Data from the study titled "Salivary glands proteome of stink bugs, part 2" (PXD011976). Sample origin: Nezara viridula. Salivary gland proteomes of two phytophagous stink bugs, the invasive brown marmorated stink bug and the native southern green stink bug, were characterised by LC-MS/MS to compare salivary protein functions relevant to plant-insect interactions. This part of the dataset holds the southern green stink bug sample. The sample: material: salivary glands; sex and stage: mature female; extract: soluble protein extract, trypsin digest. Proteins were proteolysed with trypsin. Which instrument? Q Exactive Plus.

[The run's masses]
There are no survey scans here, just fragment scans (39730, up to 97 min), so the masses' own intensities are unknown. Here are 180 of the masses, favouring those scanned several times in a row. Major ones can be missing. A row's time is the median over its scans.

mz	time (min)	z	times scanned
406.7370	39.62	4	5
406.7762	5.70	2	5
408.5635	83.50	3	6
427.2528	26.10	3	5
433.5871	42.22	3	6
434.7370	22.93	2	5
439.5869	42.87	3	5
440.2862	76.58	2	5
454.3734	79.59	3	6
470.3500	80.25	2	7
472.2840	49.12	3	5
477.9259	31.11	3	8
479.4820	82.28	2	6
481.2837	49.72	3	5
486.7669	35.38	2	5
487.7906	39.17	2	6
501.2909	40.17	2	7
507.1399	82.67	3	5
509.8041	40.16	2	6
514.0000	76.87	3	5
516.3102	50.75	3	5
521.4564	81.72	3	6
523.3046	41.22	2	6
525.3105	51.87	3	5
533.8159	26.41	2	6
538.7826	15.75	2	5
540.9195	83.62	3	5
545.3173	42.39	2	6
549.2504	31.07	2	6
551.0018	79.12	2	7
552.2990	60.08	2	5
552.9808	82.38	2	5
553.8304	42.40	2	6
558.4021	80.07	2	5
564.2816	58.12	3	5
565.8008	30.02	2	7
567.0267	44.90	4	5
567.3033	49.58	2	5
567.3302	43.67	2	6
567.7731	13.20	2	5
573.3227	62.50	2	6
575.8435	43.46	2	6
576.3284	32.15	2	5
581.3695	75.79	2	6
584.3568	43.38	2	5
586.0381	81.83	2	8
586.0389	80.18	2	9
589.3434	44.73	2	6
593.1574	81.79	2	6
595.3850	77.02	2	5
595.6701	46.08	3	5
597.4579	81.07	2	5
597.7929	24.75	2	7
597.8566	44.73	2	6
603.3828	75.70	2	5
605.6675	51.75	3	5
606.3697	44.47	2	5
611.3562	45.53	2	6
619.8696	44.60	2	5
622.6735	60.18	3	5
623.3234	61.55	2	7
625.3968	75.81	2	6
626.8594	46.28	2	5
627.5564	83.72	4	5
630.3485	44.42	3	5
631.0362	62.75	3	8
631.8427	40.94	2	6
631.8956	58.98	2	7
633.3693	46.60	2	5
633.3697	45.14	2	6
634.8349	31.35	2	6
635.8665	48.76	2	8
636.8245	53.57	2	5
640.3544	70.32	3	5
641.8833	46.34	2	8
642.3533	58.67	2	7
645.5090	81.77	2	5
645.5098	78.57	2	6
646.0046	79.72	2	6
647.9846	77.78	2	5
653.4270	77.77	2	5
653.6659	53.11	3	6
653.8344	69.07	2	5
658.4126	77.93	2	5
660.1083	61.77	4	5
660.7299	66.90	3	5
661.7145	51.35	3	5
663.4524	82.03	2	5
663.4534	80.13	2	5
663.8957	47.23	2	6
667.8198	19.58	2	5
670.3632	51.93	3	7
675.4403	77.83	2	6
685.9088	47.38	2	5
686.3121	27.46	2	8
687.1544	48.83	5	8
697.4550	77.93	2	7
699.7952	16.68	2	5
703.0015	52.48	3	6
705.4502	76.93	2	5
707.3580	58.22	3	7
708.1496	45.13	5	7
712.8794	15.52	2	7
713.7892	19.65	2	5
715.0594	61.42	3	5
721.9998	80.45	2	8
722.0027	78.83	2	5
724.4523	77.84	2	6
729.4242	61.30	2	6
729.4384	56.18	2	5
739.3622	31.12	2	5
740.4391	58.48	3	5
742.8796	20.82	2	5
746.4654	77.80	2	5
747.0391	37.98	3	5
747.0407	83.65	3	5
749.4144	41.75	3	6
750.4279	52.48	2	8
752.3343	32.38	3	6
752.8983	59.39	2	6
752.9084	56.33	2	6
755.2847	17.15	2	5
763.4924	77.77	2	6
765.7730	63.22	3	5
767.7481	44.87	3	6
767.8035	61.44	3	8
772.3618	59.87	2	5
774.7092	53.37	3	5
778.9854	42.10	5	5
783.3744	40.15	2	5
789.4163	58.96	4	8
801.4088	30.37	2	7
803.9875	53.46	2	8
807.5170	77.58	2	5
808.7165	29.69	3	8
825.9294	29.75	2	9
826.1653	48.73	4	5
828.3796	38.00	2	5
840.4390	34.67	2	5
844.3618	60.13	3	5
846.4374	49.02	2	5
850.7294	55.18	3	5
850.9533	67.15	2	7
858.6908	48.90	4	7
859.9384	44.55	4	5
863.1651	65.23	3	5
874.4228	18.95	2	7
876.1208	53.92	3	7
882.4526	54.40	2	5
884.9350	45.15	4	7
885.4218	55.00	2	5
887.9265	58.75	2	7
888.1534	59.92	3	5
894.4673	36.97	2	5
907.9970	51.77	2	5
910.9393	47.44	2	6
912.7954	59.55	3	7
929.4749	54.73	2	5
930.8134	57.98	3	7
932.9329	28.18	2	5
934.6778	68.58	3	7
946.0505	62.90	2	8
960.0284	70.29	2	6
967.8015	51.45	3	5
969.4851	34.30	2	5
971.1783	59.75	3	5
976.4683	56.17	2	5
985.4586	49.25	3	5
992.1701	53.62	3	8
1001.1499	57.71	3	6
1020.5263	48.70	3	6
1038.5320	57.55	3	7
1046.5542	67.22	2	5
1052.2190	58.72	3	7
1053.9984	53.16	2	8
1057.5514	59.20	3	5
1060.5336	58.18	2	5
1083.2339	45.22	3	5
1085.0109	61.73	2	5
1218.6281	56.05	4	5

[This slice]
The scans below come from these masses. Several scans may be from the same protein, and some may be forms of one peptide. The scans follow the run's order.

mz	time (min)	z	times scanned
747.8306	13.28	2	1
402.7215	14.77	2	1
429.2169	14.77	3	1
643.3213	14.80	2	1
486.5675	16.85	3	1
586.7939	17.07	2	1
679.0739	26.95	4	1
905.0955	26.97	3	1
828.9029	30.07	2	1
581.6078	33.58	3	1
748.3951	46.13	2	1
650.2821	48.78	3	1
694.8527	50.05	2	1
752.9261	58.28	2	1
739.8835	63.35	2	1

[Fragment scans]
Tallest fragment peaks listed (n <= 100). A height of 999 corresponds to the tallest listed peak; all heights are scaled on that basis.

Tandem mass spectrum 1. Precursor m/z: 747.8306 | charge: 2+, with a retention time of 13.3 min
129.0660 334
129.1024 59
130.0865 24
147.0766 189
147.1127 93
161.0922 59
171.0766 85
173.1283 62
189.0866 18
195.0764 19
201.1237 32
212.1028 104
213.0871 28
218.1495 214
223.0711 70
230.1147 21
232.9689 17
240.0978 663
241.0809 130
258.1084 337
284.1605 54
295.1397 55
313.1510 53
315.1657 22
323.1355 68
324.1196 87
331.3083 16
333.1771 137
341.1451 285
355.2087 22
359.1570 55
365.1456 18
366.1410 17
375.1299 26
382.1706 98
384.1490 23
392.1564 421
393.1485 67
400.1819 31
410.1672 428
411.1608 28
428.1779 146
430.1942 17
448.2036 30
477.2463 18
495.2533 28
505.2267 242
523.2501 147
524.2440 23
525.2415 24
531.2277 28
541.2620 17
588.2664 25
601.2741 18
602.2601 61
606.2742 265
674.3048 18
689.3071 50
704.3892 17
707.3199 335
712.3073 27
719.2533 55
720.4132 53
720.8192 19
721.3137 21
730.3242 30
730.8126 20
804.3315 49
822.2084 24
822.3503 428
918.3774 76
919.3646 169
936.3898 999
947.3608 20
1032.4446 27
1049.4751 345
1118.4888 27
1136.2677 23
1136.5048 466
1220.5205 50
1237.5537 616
Peaks accounted for: 129.10 [y1-H2O]; 130.09 [y1-NH3]; 147.11 [y1]; 161.09 [int TS-CO]; 171.08 [int TS-H2O]; 189.09 [int TS]; 201.12 [y2-NH3]; 218.15 [y2]; 230.11 [a2]; 240.10 [b2-H2O]; 241.08 [b2-NH3]; 258.11 [b2]; 315.17 [y3-H2O]; 333.18 [y3]; 341.15 [b3-H2O]; 359.16 [b3]; 428.18 [b4-H2O]; 430.19 [y4-H2O]; 448.20 [y4]; 505.23 [y5]; 525.24 [y10++]; 541.26 [b5-H2O]; 588.27 [y6-H2O]; 606.27 [y6]; 674.30 [y13-H2O++]; 689.31 [y7-H2O]; 707.32 [y7]; 804.33 [y8-H2O]; 822.35 [y8]; 918.38 [y9-H2O]; 919.36 [y9-NH3]; 936.39 [y9]; 1032.44 [y10-NH3]; 1049.48 [y10]; 1118.49 [y11-H2O]; 1136.50 [y11]; 1220.52 [y12-NH3]; 1237.55 [y12]
Best match: EQTSLNDTTGDDAK 99%
From: PWWP domain-containing protein (NEZAVI_LOCUS12642, A0A9P0HL96)

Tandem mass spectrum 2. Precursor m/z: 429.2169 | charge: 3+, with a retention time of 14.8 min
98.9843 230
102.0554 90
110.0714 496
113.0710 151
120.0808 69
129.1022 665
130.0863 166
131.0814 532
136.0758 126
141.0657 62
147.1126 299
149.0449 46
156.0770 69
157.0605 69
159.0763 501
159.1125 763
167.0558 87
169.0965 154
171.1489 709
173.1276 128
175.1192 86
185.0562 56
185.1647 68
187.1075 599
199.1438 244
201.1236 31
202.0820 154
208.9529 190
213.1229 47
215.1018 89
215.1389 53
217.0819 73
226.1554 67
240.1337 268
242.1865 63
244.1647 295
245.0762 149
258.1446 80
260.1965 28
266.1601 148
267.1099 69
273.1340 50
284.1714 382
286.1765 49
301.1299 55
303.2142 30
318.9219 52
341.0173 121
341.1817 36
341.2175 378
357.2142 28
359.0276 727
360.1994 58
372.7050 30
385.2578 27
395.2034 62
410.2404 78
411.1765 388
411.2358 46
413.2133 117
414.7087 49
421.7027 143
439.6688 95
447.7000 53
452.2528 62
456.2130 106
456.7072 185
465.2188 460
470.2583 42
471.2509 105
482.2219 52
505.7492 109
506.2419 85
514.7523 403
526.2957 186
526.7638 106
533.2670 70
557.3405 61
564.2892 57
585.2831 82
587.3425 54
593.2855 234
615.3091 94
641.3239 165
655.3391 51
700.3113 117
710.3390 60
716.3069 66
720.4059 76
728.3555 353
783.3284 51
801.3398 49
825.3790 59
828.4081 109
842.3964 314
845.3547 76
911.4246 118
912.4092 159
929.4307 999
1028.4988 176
Peaks accounted for: 102.06 [imm(E)]; 110.07 [imm(H)]; 129.10 [y1-H2O]; 130.09 [y1-NH3]; 131.08 [a2]; 141.07 [b2-H2O]; 147.11 [y1]; 159.08 [b2]; 159.11 [int SV-CO]; 169.10 [int SV-H2O]; 171.15 [int VV-CO]; 187.11 [int SV]; 199.14 [int VV]; 202.08 [int SN]; 240.13 [b3-H2O]; 258.14 [b3]; 266.16 [y2-H2O]; 267.11 [int EH]; 284.17 [y2]; 286.18 [int SVV]; 357.21 [b4]; 395.20 [y3-H2O]; 413.21 [y3]; 421.70 [y7++]; 456.21 [y8-H2O++]; 456.71 [y8-NH3++]; 465.22 [y8++]; 505.75 [y9-H2O++]; 506.24 [y9-NH3++]; 514.75 [y9++]; 526.30 [y4]; 564.29 [y10++]; 641.32 [y5]; 710.34 [y6-H2O]; 728.36 [y6]; 825.38 [y7-NH3]; 842.40 [y7]; 911.42 [y8-H2O]; 912.41 [y8-NH3]; 929.43 [y8]; 1028.50 [y9]
Best match: ASVVSNSDLEHK 99%
From: PWWP domain-containing protein (NEZAVI_LOCUS12642, A0A9P0HL96)

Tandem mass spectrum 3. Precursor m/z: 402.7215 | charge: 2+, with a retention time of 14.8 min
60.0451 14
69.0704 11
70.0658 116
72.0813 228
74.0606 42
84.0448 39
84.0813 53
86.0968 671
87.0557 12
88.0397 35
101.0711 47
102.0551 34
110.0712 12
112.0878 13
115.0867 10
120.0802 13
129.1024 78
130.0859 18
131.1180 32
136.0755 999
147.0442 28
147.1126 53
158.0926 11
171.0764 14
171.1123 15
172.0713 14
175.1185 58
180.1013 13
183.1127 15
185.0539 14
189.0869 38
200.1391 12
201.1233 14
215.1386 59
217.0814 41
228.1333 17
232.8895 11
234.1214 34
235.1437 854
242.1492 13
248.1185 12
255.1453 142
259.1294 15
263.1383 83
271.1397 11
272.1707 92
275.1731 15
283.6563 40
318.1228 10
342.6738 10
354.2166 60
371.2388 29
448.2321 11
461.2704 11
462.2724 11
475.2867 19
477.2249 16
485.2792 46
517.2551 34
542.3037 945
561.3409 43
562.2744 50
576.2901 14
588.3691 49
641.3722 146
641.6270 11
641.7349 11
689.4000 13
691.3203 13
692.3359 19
Peaks accounted for: 70.07 [imm(P)]; 72.08 [imm(V)]; 87.06 [imm(N)]; 112.09 [imm(R-NH3)]; 136.08 [imm(Y)]; 158.09 [y1-NH3]; 172.07 [int GN]; 175.12 [y1]; 235.14 [a2]; 255.15 [y2-NH3]; 263.14 [b2]; 271.14 [int VGN]; 272.17 [y2]; 354.22 [y3-NH3]; 371.24 [y3]; 485.28 [y4]; 542.30 [y5]; 641.37 [y6]
Best match: YVGNVPR 99%
From: PWWP domain-containing protein (NEZAVI_LOCUS12642, A0A9P0HL96)

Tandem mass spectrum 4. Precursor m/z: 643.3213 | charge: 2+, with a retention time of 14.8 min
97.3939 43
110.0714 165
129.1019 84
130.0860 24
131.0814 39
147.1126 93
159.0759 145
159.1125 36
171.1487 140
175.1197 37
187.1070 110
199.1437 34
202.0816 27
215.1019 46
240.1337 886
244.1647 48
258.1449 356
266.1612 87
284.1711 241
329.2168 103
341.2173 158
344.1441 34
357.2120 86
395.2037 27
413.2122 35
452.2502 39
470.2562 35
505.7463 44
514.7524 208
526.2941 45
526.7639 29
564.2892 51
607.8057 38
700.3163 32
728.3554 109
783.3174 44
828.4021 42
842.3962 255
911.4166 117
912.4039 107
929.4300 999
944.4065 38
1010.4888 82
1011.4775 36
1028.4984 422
Same neutral mass as scan 2, in a different charge state and at about the same time. Shared peaks include that scan's y3, y4, y6, y7, y8, y9, y9++ and y10++.
Peaks accounted for: 110.07 [imm(H)]; 129.10 [y1-H2O]; 130.09 [y1-NH3]; 131.08 [a2]; 147.11 [y1]; 159.08 [b2]; 159.11 [int SV-CO]; 171.15 [int VV-CO]; 187.11 [int SV]; 199.14 [int VV]; 202.08 [int SN]; 240.13 [b3-H2O]; 258.14 [b3]; 266.16 [y2-H2O]; 284.17 [y2]; 329.22 [a4]; 357.21 [b4]; 395.20 [y3-H2O]; 413.21 [y3]; 505.75 [y9-H2O++]; 514.75 [y9++]; 526.29 [y4]; 564.29 [y10++]; 607.81 [y11++]; 728.36 [y6]; 842.40 [y7]; 911.42 [y8-H2O]; 912.40 [y8-NH3]; 929.43 [y8]; 1010.49 [y9-H2O]; 1011.48 [y9-NH3]; 1028.50 [y9]
Best match: ASVVSNSDLEHK 99%
From: PWWP domain-containing protein (NEZAVI_LOCUS12642, A0A9P0HL96)

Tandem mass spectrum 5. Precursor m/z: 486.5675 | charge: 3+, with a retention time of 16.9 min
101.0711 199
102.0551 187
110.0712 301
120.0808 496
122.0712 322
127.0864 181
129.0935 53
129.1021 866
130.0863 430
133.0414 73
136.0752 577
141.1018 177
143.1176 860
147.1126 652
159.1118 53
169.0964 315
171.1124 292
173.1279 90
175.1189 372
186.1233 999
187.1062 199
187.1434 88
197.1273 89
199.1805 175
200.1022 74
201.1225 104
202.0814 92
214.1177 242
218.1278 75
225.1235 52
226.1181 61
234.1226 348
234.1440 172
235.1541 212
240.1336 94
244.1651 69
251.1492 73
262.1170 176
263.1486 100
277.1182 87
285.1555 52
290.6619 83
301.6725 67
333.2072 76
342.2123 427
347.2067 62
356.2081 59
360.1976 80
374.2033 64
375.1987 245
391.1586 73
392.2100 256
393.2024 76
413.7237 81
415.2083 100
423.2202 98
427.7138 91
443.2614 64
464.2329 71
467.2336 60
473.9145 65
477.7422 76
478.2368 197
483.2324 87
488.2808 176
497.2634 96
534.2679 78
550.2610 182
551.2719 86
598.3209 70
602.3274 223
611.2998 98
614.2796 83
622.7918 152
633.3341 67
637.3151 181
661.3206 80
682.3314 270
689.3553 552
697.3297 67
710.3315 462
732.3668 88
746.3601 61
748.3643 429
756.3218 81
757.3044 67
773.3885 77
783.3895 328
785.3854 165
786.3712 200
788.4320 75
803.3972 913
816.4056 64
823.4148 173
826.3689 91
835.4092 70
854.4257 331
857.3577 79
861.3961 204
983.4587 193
Peaks accounted for: 102.06 [imm(E)]; 110.07 [imm(H)]; 120.08 [imm(F)]; 175.12 [y1]; 186.12 [a2]; 214.12 [b2]; 360.20 [y3]; 391.16 [int NFE]; 427.71 [y8++]; 483.23 [y9-H2O++]; 497.26 [y4]; 611.30 [y5]; 614.28 [y11-NH3++]; 622.79 [y11++]; 682.33 [y6]; 783.39 [y7]; 854.43 [y8]; 983.46 [y9]
Best match: NVNFEATANHANR 99%
From: Double-strand break repair protein (NEZAVI_LOCUS4945, A0A9P0EDE1)

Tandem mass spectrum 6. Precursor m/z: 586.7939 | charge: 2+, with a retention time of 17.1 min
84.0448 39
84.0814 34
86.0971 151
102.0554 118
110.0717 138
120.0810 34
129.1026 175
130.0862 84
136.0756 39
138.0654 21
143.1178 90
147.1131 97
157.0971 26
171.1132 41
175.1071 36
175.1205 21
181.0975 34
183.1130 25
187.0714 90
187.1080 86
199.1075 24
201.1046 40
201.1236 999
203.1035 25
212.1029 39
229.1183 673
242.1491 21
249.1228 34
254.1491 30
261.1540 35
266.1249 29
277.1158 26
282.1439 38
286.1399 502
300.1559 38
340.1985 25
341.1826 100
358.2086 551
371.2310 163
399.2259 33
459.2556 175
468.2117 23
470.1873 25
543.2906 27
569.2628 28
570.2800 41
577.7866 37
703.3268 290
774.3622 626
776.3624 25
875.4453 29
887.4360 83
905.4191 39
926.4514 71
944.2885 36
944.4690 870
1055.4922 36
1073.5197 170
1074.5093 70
Peaks accounted for: 84.04 [imm(E-H2O)]; 84.08 [imm(K-NH3)]; 86.10 [imm(L/I)]; 102.06 [imm(E)]; 129.10 [y1-H2O]; 130.09 [y1-NH3]; 143.12 [int GL-CO]; 147.11 [y1]; 171.11 [int GL]; 181.10 [int TP-H2O]; 187.07 [int EG]; 199.11 [int TP]; 201.12 [a2]; 212.10 [int PN]; 229.12 [b2]; 242.15 [int GLA]; 261.15 [y2]; 282.14 [int EGL-H2O]; 286.14 [b3]; 300.16 [int EGL]; 340.20 [y3-H2O]; 341.18 [y3-NH3]; 358.21 [y3]; 371.23 [a4]; 399.23 [b4]; 459.26 [y4]; 577.79 [precursor-H2O++]; 703.33 [y6]; 774.36 [y7]; 926.45 [y9-H2O]; 944.47 [y9]; 1055.49 [y10-H2O]; 1073.52 [y10]
Best match: VEGLADETPNK 99%
From: PWWP domain-containing protein (NEZAVI_LOCUS12642, A0A9P0HL96)

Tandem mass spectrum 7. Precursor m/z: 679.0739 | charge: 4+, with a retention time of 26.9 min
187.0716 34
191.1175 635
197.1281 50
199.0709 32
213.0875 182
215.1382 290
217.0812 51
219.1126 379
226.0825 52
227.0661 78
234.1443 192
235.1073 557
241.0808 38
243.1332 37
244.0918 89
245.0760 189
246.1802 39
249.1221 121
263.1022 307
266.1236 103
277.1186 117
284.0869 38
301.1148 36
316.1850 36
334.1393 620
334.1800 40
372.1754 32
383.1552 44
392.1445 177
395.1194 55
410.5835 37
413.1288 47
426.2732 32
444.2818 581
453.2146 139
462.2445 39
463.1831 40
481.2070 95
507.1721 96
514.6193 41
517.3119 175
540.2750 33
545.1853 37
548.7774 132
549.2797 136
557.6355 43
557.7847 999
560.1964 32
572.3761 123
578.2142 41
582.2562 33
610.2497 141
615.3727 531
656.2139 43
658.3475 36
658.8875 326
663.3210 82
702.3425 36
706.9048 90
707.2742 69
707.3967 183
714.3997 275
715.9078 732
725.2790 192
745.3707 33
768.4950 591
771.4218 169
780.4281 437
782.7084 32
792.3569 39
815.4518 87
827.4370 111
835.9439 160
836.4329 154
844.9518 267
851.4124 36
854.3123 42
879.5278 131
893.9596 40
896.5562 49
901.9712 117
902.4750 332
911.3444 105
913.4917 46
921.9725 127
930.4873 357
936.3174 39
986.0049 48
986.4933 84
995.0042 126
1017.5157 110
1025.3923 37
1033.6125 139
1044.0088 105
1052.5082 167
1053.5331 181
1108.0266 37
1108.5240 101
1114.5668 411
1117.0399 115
Peaks accounted for: 187.07 [int AD]; 191.12 [a2]; 197.13 [int PV]; 217.08 [int ED-CO]; 219.11 [b2]; 226.08 [int NE-H2O]; 227.07 [int ED-H2O]; 234.14 [y2]; 235.11 [int DF-CO]; 244.09 [int NE]; 245.08 [int ED]; 249.12 [int FE-CO]; 263.10 [int DF]; 266.12 [int HQ]; 277.12 [int FE]; 301.11 [int EGN]; 334.14 [b3]; 392.14 [int DFE]; 410.58 [y11+++]; 426.27 [y4-H2O]; 444.28 [y4]; 453.21 [a4]; 462.24 [int PVHQ]; 463.18 [int ADFE]; 481.21 [b4]; 507.17 [int DFED]; 517.31 [y9++]; 572.38 [y5]; 582.26 [a5]; 610.25 [b5]; 615.37 [y11++]; 658.89 [y12++]; 706.90 [y13-H2O++]; 707.40 [y13-NH3++]; 715.91 [y13++]; 725.28 [b6]; 768.50 [y7]; 771.42 [y14-H2O++]; 780.43 [y14++]; 835.94 [y15-H2O++]; 836.43 [y15-NH3++]; 844.95 [y15++]; 854.31 [b7]; 879.53 [y8-NH3]; 896.56 [y8]; 901.97 [y16++]; 911.34 [b8]; 921.97 [y17-NH3++]; 930.49 [y17++]; 986.00 [y18-H2O++]; 986.49 [y18-NH3++]; 995.00 [y18++]; 1025.39 [b9]; 1033.61 [y9]; 1044.01 [y19-NH3++]; 1052.51 [y19++]; 1108.03 [y20-H2O++]; 1108.52 [y20-NH3++]; 1117.04 [y20++]
Best match: FADFEDEGNEENSPVHQPVKPISK 99%
From: PWWP domain-containing protein (NEZAVI_LOCUS12642, A0A9P0HL96)

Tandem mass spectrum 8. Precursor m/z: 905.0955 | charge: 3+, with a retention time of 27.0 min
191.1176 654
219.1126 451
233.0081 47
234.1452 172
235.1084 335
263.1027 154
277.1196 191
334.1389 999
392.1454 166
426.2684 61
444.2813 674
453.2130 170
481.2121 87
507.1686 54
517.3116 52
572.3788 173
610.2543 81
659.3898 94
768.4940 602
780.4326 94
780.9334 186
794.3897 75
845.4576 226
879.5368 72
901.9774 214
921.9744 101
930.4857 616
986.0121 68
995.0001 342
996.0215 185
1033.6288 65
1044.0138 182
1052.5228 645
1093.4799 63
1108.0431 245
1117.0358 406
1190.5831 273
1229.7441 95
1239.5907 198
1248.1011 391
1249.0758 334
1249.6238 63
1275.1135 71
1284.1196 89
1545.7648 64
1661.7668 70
Same neutral mass as scan 7, at another charge and at about the same time. Shared peaks include that scan's y9, y9++, y14++, y16++, y17++, y18++, y19++ and y20++.
Peaks accounted for: 191.12 [a2]; 219.11 [b2]; 234.15 [y2]; 235.11 [int DF-CO]; 263.10 [int DF]; 277.12 [int FE]; 334.14 [b3]; 392.15 [int DFE]; 426.27 [y4-H2O]; 444.28 [y4]; 453.21 [a4]; 481.21 [b4]; 517.31 [y9++]; 572.38 [y5]; 610.25 [b5]; 768.49 [y7]; 780.43 [y14++]; 879.54 [y8-NH3]; 901.98 [y16++]; 921.97 [y17-NH3++]; 930.49 [y17++]; 986.01 [y18-H2O++]; 995.00 [y18++]; 1033.63 [y9]; 1044.01 [y19-NH3++]; 1052.52 [y19++]; 1108.04 [y20-H2O++]; 1117.04 [y20++]; 1190.58 [y21++]; 1229.74 [y11]; 1239.59 [y22-NH3++]; 1248.10 [y22++]; 1275.11 [y23-NH3++]
Best match: FADFEDEGNEENSPVHQPVKPISK 99%
From: PWWP domain-containing protein (NEZAVI_LOCUS12642, A0A9P0HL96)

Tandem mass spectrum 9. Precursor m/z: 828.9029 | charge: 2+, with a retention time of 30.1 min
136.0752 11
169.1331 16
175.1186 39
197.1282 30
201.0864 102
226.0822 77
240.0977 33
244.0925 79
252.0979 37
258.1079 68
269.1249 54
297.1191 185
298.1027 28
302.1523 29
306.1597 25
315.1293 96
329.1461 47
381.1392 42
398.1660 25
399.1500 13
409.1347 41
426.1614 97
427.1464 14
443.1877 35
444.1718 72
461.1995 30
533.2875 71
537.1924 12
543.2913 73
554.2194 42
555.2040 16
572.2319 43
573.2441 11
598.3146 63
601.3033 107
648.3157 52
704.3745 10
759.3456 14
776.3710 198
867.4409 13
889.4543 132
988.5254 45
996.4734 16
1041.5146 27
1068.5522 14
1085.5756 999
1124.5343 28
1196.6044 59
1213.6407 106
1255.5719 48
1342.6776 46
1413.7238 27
Peaks accounted for: 169.13 [int PV-CO]; 175.12 [y1]; 197.13 [int PV]; 201.09 [int AE]; 226.08 [b2-H2O]; 240.10 [int EQ-H2O]; 244.09 [b2]; 258.11 [int EQ]; 297.12 [b3-H2O]; 298.10 [b3-NH3]; 306.16 [y2]; 315.13 [b3]; 329.15 [int AEQ]; 426.16 [b4-H2O]; 427.15 [b4-NH3]; 443.19 [int NAEQ]; 444.17 [b4]; 533.29 [y4]; 543.29 [y9++]; 554.22 [b5-H2O]; 555.20 [b5-NH3]; 572.23 [b5]; 598.31 [y10-H2O++]; 648.32 [y5]; 759.35 [y6-NH3]; 776.37 [y6]; 889.45 [y7]; 988.53 [y8]; 1068.55 [y9-NH3]; 1085.58 [y9]; 1196.60 [y10-NH3]; 1213.64 [y10]; 1342.68 [y11]; 1413.72 [y12]
Best match: ENAEQPVIQDNLMR 99%
From: PWWP domain-containing protein (NEZAVI_LOCUS12642, A0A9P0HL96)

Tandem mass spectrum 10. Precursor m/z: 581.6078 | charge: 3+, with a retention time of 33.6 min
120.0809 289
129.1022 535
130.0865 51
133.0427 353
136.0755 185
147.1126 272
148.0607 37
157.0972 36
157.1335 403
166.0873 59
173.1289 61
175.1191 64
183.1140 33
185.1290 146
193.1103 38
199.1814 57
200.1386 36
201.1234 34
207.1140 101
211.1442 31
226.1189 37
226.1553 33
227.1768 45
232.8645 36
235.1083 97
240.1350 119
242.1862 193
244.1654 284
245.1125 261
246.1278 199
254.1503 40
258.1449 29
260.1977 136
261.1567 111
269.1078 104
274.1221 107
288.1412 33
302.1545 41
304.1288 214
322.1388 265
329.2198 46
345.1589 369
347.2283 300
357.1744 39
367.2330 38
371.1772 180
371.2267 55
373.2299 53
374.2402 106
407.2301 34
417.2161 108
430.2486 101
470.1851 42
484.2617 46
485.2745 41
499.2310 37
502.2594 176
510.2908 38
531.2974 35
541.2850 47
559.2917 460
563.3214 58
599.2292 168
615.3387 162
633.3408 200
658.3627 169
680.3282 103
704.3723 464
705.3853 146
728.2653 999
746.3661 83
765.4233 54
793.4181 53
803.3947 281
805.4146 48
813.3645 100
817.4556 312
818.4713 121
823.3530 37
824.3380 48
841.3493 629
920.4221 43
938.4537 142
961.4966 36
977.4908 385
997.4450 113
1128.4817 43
Peaks accounted for: 148.06 [y1]; 245.11 [y2]; 269.11 [b2]; 288.14 [int VGM]; 302.15 [int GMI]; 373.23 [int MIK]; 430.25 [int GMIK]; 470.19 [b4]; 499.23 [b9++]; 502.26 [y4]; 599.23 [b5]; 615.34 [y5]; 728.27 [b6]; 746.37 [y6]; 803.39 [y7]; 823.35 [b7-H2O]; 824.34 [b7-NH3]; 841.35 [b7]; 997.45 [b9]; 1128.48 [b10]
Best match: HMNSEEIVGMIKEPE 99%
From: PWWP domain-containing protein (NEZAVI_LOCUS12642, A0A9P0HL96)
Likely also present: ALC[Carbamidomethyl]LAMQLNK/2 at m/z 581.31, with 147.11 [y1]; 185.13 [b2]; 261.16 [y2]; 345.16 [b3]; 374.24 [y3]; 633.34 [y5]; 977.49 [y8]

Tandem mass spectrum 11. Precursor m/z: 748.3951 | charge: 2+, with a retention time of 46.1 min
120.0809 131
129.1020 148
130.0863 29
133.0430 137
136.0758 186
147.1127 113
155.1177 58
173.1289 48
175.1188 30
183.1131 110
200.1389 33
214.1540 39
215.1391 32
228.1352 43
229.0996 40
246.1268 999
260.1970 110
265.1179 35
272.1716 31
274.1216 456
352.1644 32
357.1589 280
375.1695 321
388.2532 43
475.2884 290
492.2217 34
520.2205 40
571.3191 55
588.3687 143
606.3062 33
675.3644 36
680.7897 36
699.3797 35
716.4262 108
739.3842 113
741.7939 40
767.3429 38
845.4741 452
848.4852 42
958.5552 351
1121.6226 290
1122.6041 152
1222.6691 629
Peaks accounted for: 129.10 [y1-H2O]; 130.09 [y1-NH3]; 133.04 [a1]; 136.08 [imm(Y)]; 147.11 [y1]; 215.14 [int LT]; 246.13 [a2]; 260.20 [y2]; 265.12 [int TY]; 274.12 [b2]; 357.16 [b3-H2O]; 375.17 [b3]; 388.25 [y3]; 475.29 [y4]; 520.22 [b4-H2O]; 588.37 [y5]; 716.43 [y6]; 739.38 [precursor-H2O++]; 845.47 [y7]; 958.56 [y8]; 1121.62 [y9]; 1222.67 [y10]
Best match: C[Carbamidomethyl]LTYLEQLSQLK 99%
From: PWWP domain-containing protein (NEZAVI_LOCUS12642, A0A9P0HL96)

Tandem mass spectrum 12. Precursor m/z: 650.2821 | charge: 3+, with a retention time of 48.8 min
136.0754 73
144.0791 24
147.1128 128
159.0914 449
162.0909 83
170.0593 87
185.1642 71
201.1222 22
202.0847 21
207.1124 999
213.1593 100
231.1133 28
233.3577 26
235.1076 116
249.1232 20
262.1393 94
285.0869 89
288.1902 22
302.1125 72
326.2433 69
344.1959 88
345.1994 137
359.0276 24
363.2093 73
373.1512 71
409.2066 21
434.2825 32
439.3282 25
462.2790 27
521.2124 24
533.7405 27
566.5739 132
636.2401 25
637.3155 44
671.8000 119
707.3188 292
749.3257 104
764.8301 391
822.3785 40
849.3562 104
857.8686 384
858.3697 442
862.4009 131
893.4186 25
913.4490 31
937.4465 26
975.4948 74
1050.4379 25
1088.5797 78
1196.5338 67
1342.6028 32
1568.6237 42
Peaks accounted for: 147.11 [y1]; 159.09 [imm(W)]; 207.11 [a2]; 235.11 [b2]; 262.14 [y2]; 302.11 [int WD]; 373.15 [int WDA]; 409.21 [y3]; 533.74 [y8++]; 671.80 [y10++]; 707.32 [y11++]; 764.83 [y12++]; 849.36 [y13-NH3++]; 857.87 [y13++]; 858.37 [y13++ M+1]; 937.45 [y7]; 1342.60 [y10]
Best match: SFWDAFEEERENFDK 99%
From: PWWP domain-containing protein (NEZAVI_LOCUS12642, A0A9P0HL96)

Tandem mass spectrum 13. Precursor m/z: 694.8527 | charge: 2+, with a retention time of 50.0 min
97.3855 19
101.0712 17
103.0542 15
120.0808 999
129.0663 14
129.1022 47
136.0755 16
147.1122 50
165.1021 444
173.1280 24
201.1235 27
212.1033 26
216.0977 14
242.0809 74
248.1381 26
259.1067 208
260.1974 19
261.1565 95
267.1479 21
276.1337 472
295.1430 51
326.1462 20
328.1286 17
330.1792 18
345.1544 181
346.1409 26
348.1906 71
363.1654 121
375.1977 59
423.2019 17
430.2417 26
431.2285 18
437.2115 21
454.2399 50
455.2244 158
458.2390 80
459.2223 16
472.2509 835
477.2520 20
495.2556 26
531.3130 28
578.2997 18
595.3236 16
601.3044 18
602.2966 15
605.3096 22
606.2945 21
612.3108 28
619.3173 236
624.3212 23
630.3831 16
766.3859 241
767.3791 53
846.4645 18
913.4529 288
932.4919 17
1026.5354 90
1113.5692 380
Peaks accounted for: 101.07 [imm(Q)]; 120.08 [imm(F)]; 129.10 [y1-H2O]; 147.11 [y1]; 173.13 [int SL-CO]; 201.12 [int SL]; 212.10 [int PN]; 216.10 [int QS]; 248.14 [a2]; 259.11 [b2-NH3]; 261.16 [y2]; 267.15 [int FF-CO]; 276.13 [b2]; 295.14 [int FF]; 326.15 [int PNN]; 330.18 [int SLF-H2O]; 345.15 [b3-H2O]; 346.14 [b3-NH3]; 348.19 [int SLF]; 363.17 [b3]; 375.20 [y3]; 454.24 [y4-H2O]; 455.22 [y4-NH3]; 458.24 [b4-H2O]; 459.22 [b4-NH3]; 472.25 [y4]; 495.26 [int SLFF]; 602.30 [y5-NH3]; 605.31 [b5-H2O]; 606.29 [b5-NH3]; 612.31 [y10-H2O++]; 619.32 [y5]; 766.39 [y6]; 913.45 [y7]; 1026.54 [y8]; 1113.57 [y9]
Best match: FQSLFFFPNNK 99%
From: PWWP domain-containing protein (NEZAVI_LOCUS12642, A0A9P0HL96)

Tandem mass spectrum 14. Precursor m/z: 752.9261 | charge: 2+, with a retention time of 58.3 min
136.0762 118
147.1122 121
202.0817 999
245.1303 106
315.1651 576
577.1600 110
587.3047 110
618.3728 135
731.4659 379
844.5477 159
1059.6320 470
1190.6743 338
Peaks accounted for: 147.11 [y1]; 202.08 [b2]; 245.13 [int LM]; 315.17 [b3]; 618.37 [y6]; 731.47 [y7]; 844.55 [y8]; 1059.63 [y10]; 1190.67 [y11]
Best match: SNLMNTILSVATIK 99%
From: OCEL domain-containing protein (NEZAVI_LOCUS14996, A0A9P0HS02)

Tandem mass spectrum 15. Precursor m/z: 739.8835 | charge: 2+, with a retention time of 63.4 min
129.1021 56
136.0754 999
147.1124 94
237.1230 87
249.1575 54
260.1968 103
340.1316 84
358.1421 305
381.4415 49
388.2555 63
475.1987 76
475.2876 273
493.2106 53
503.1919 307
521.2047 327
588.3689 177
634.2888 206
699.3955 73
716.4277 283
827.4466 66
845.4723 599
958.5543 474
Against scan 11, this peptide measures about 17.02 Da lighter. Recurring here: scan 11's y1, y2, y3, y4, y5, y6, y7 and y8. Moved by the same mass: scan 11's b3 to 358.14.
Peaks accounted for: 129.10 [y1-H2O]; 136.08 [imm(Y)]; 147.11 [y1]; 260.20 [y2]; 340.13 [b3-H2O]; 358.14 [b3]; 388.26 [y3]; 475.29 [y4]; 493.21 [a4]; 503.19 [b4-H2O]; 521.20 [b4]; 588.37 [y5]; 634.29 [b5]; 699.40 [y6-NH3]; 716.43 [y6]; 845.47 [y7]; 958.55 [y8]
Best match: C[Pyro-carbamidomethyl]LTYLEQLSQLK 70%
From: PWWP domain-containing protein (NEZAVI_LOCUS12642, A0A9P0HL96), if the peptide is right

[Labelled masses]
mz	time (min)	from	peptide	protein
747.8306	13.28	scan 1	EQTSLNDTTGDDAK	PWWP domain-containing protein (A0A9P0HL96)
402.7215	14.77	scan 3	YVGNVPR	PWWP domain-containing protein (A0A9P0HL96)
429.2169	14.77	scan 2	ASVVSNSDLEHK	PWWP domain-containing protein (A0A9P0HL96)
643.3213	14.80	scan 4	ASVVSNSDLEHK	PWWP domain-containing protein (A0A9P0HL96)
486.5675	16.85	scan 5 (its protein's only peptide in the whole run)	NVNFEATANHANR	Double-strand break repair protein (A0A9P0EDE1) (rests on one peptide)
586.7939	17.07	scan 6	VEGLADETPNK	PWWP domain-containing protein (A0A9P0HL96)
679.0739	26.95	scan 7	FADFEDEGNEENSPVHQPVKPISK	PWWP domain-containing protein (A0A9P0HL96)
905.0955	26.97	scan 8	FADFEDEGNEENSPVHQPVKPISK	PWWP domain-containing protein (A0A9P0HL96)
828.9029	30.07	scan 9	ENAEQPVIQDNLMR	PWWP domain-containing protein (A0A9P0HL96)
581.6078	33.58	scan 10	HMNSEEIVGMIKEPE	PWWP domain-containing protein (A0A9P0HL96)
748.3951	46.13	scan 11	C[Carbamidomethyl]LTYLEQLSQLK	PWWP domain-containing protein (A0A9P0HL96)
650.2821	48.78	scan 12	SFWDAFEEERENFDK	PWWP domain-containing protein (A0A9P0HL96)
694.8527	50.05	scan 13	FQSLFFFPNNK	PWWP domain-containing protein (A0A9P0HL96)
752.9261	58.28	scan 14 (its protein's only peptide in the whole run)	SNLMNTILSVATIK	OCEL domain-containing protein (A0A9P0HS02) (rests on one peptide)
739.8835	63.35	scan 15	C[Pyro-carbamidomethyl]LTYLEQLSQLK (uncertain)	PWWP domain-containing protein (A0A9P0HL96), if the peptide is right

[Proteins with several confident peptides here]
- Scans 1, 2, 3, 4, 6, 7, 8, 9, 10, 11, 12 and 13: 10 peptides of PWWP domain-containing protein (NEZAVI_LOCUS12642, A0A9P0HL96). These scans cover residues 25-35, 103-116, 158-169, 186-209, 291-304, 335-346, 368-374, 402-427 and 431-445 of its 445 residues. Scan 15 may belong here too.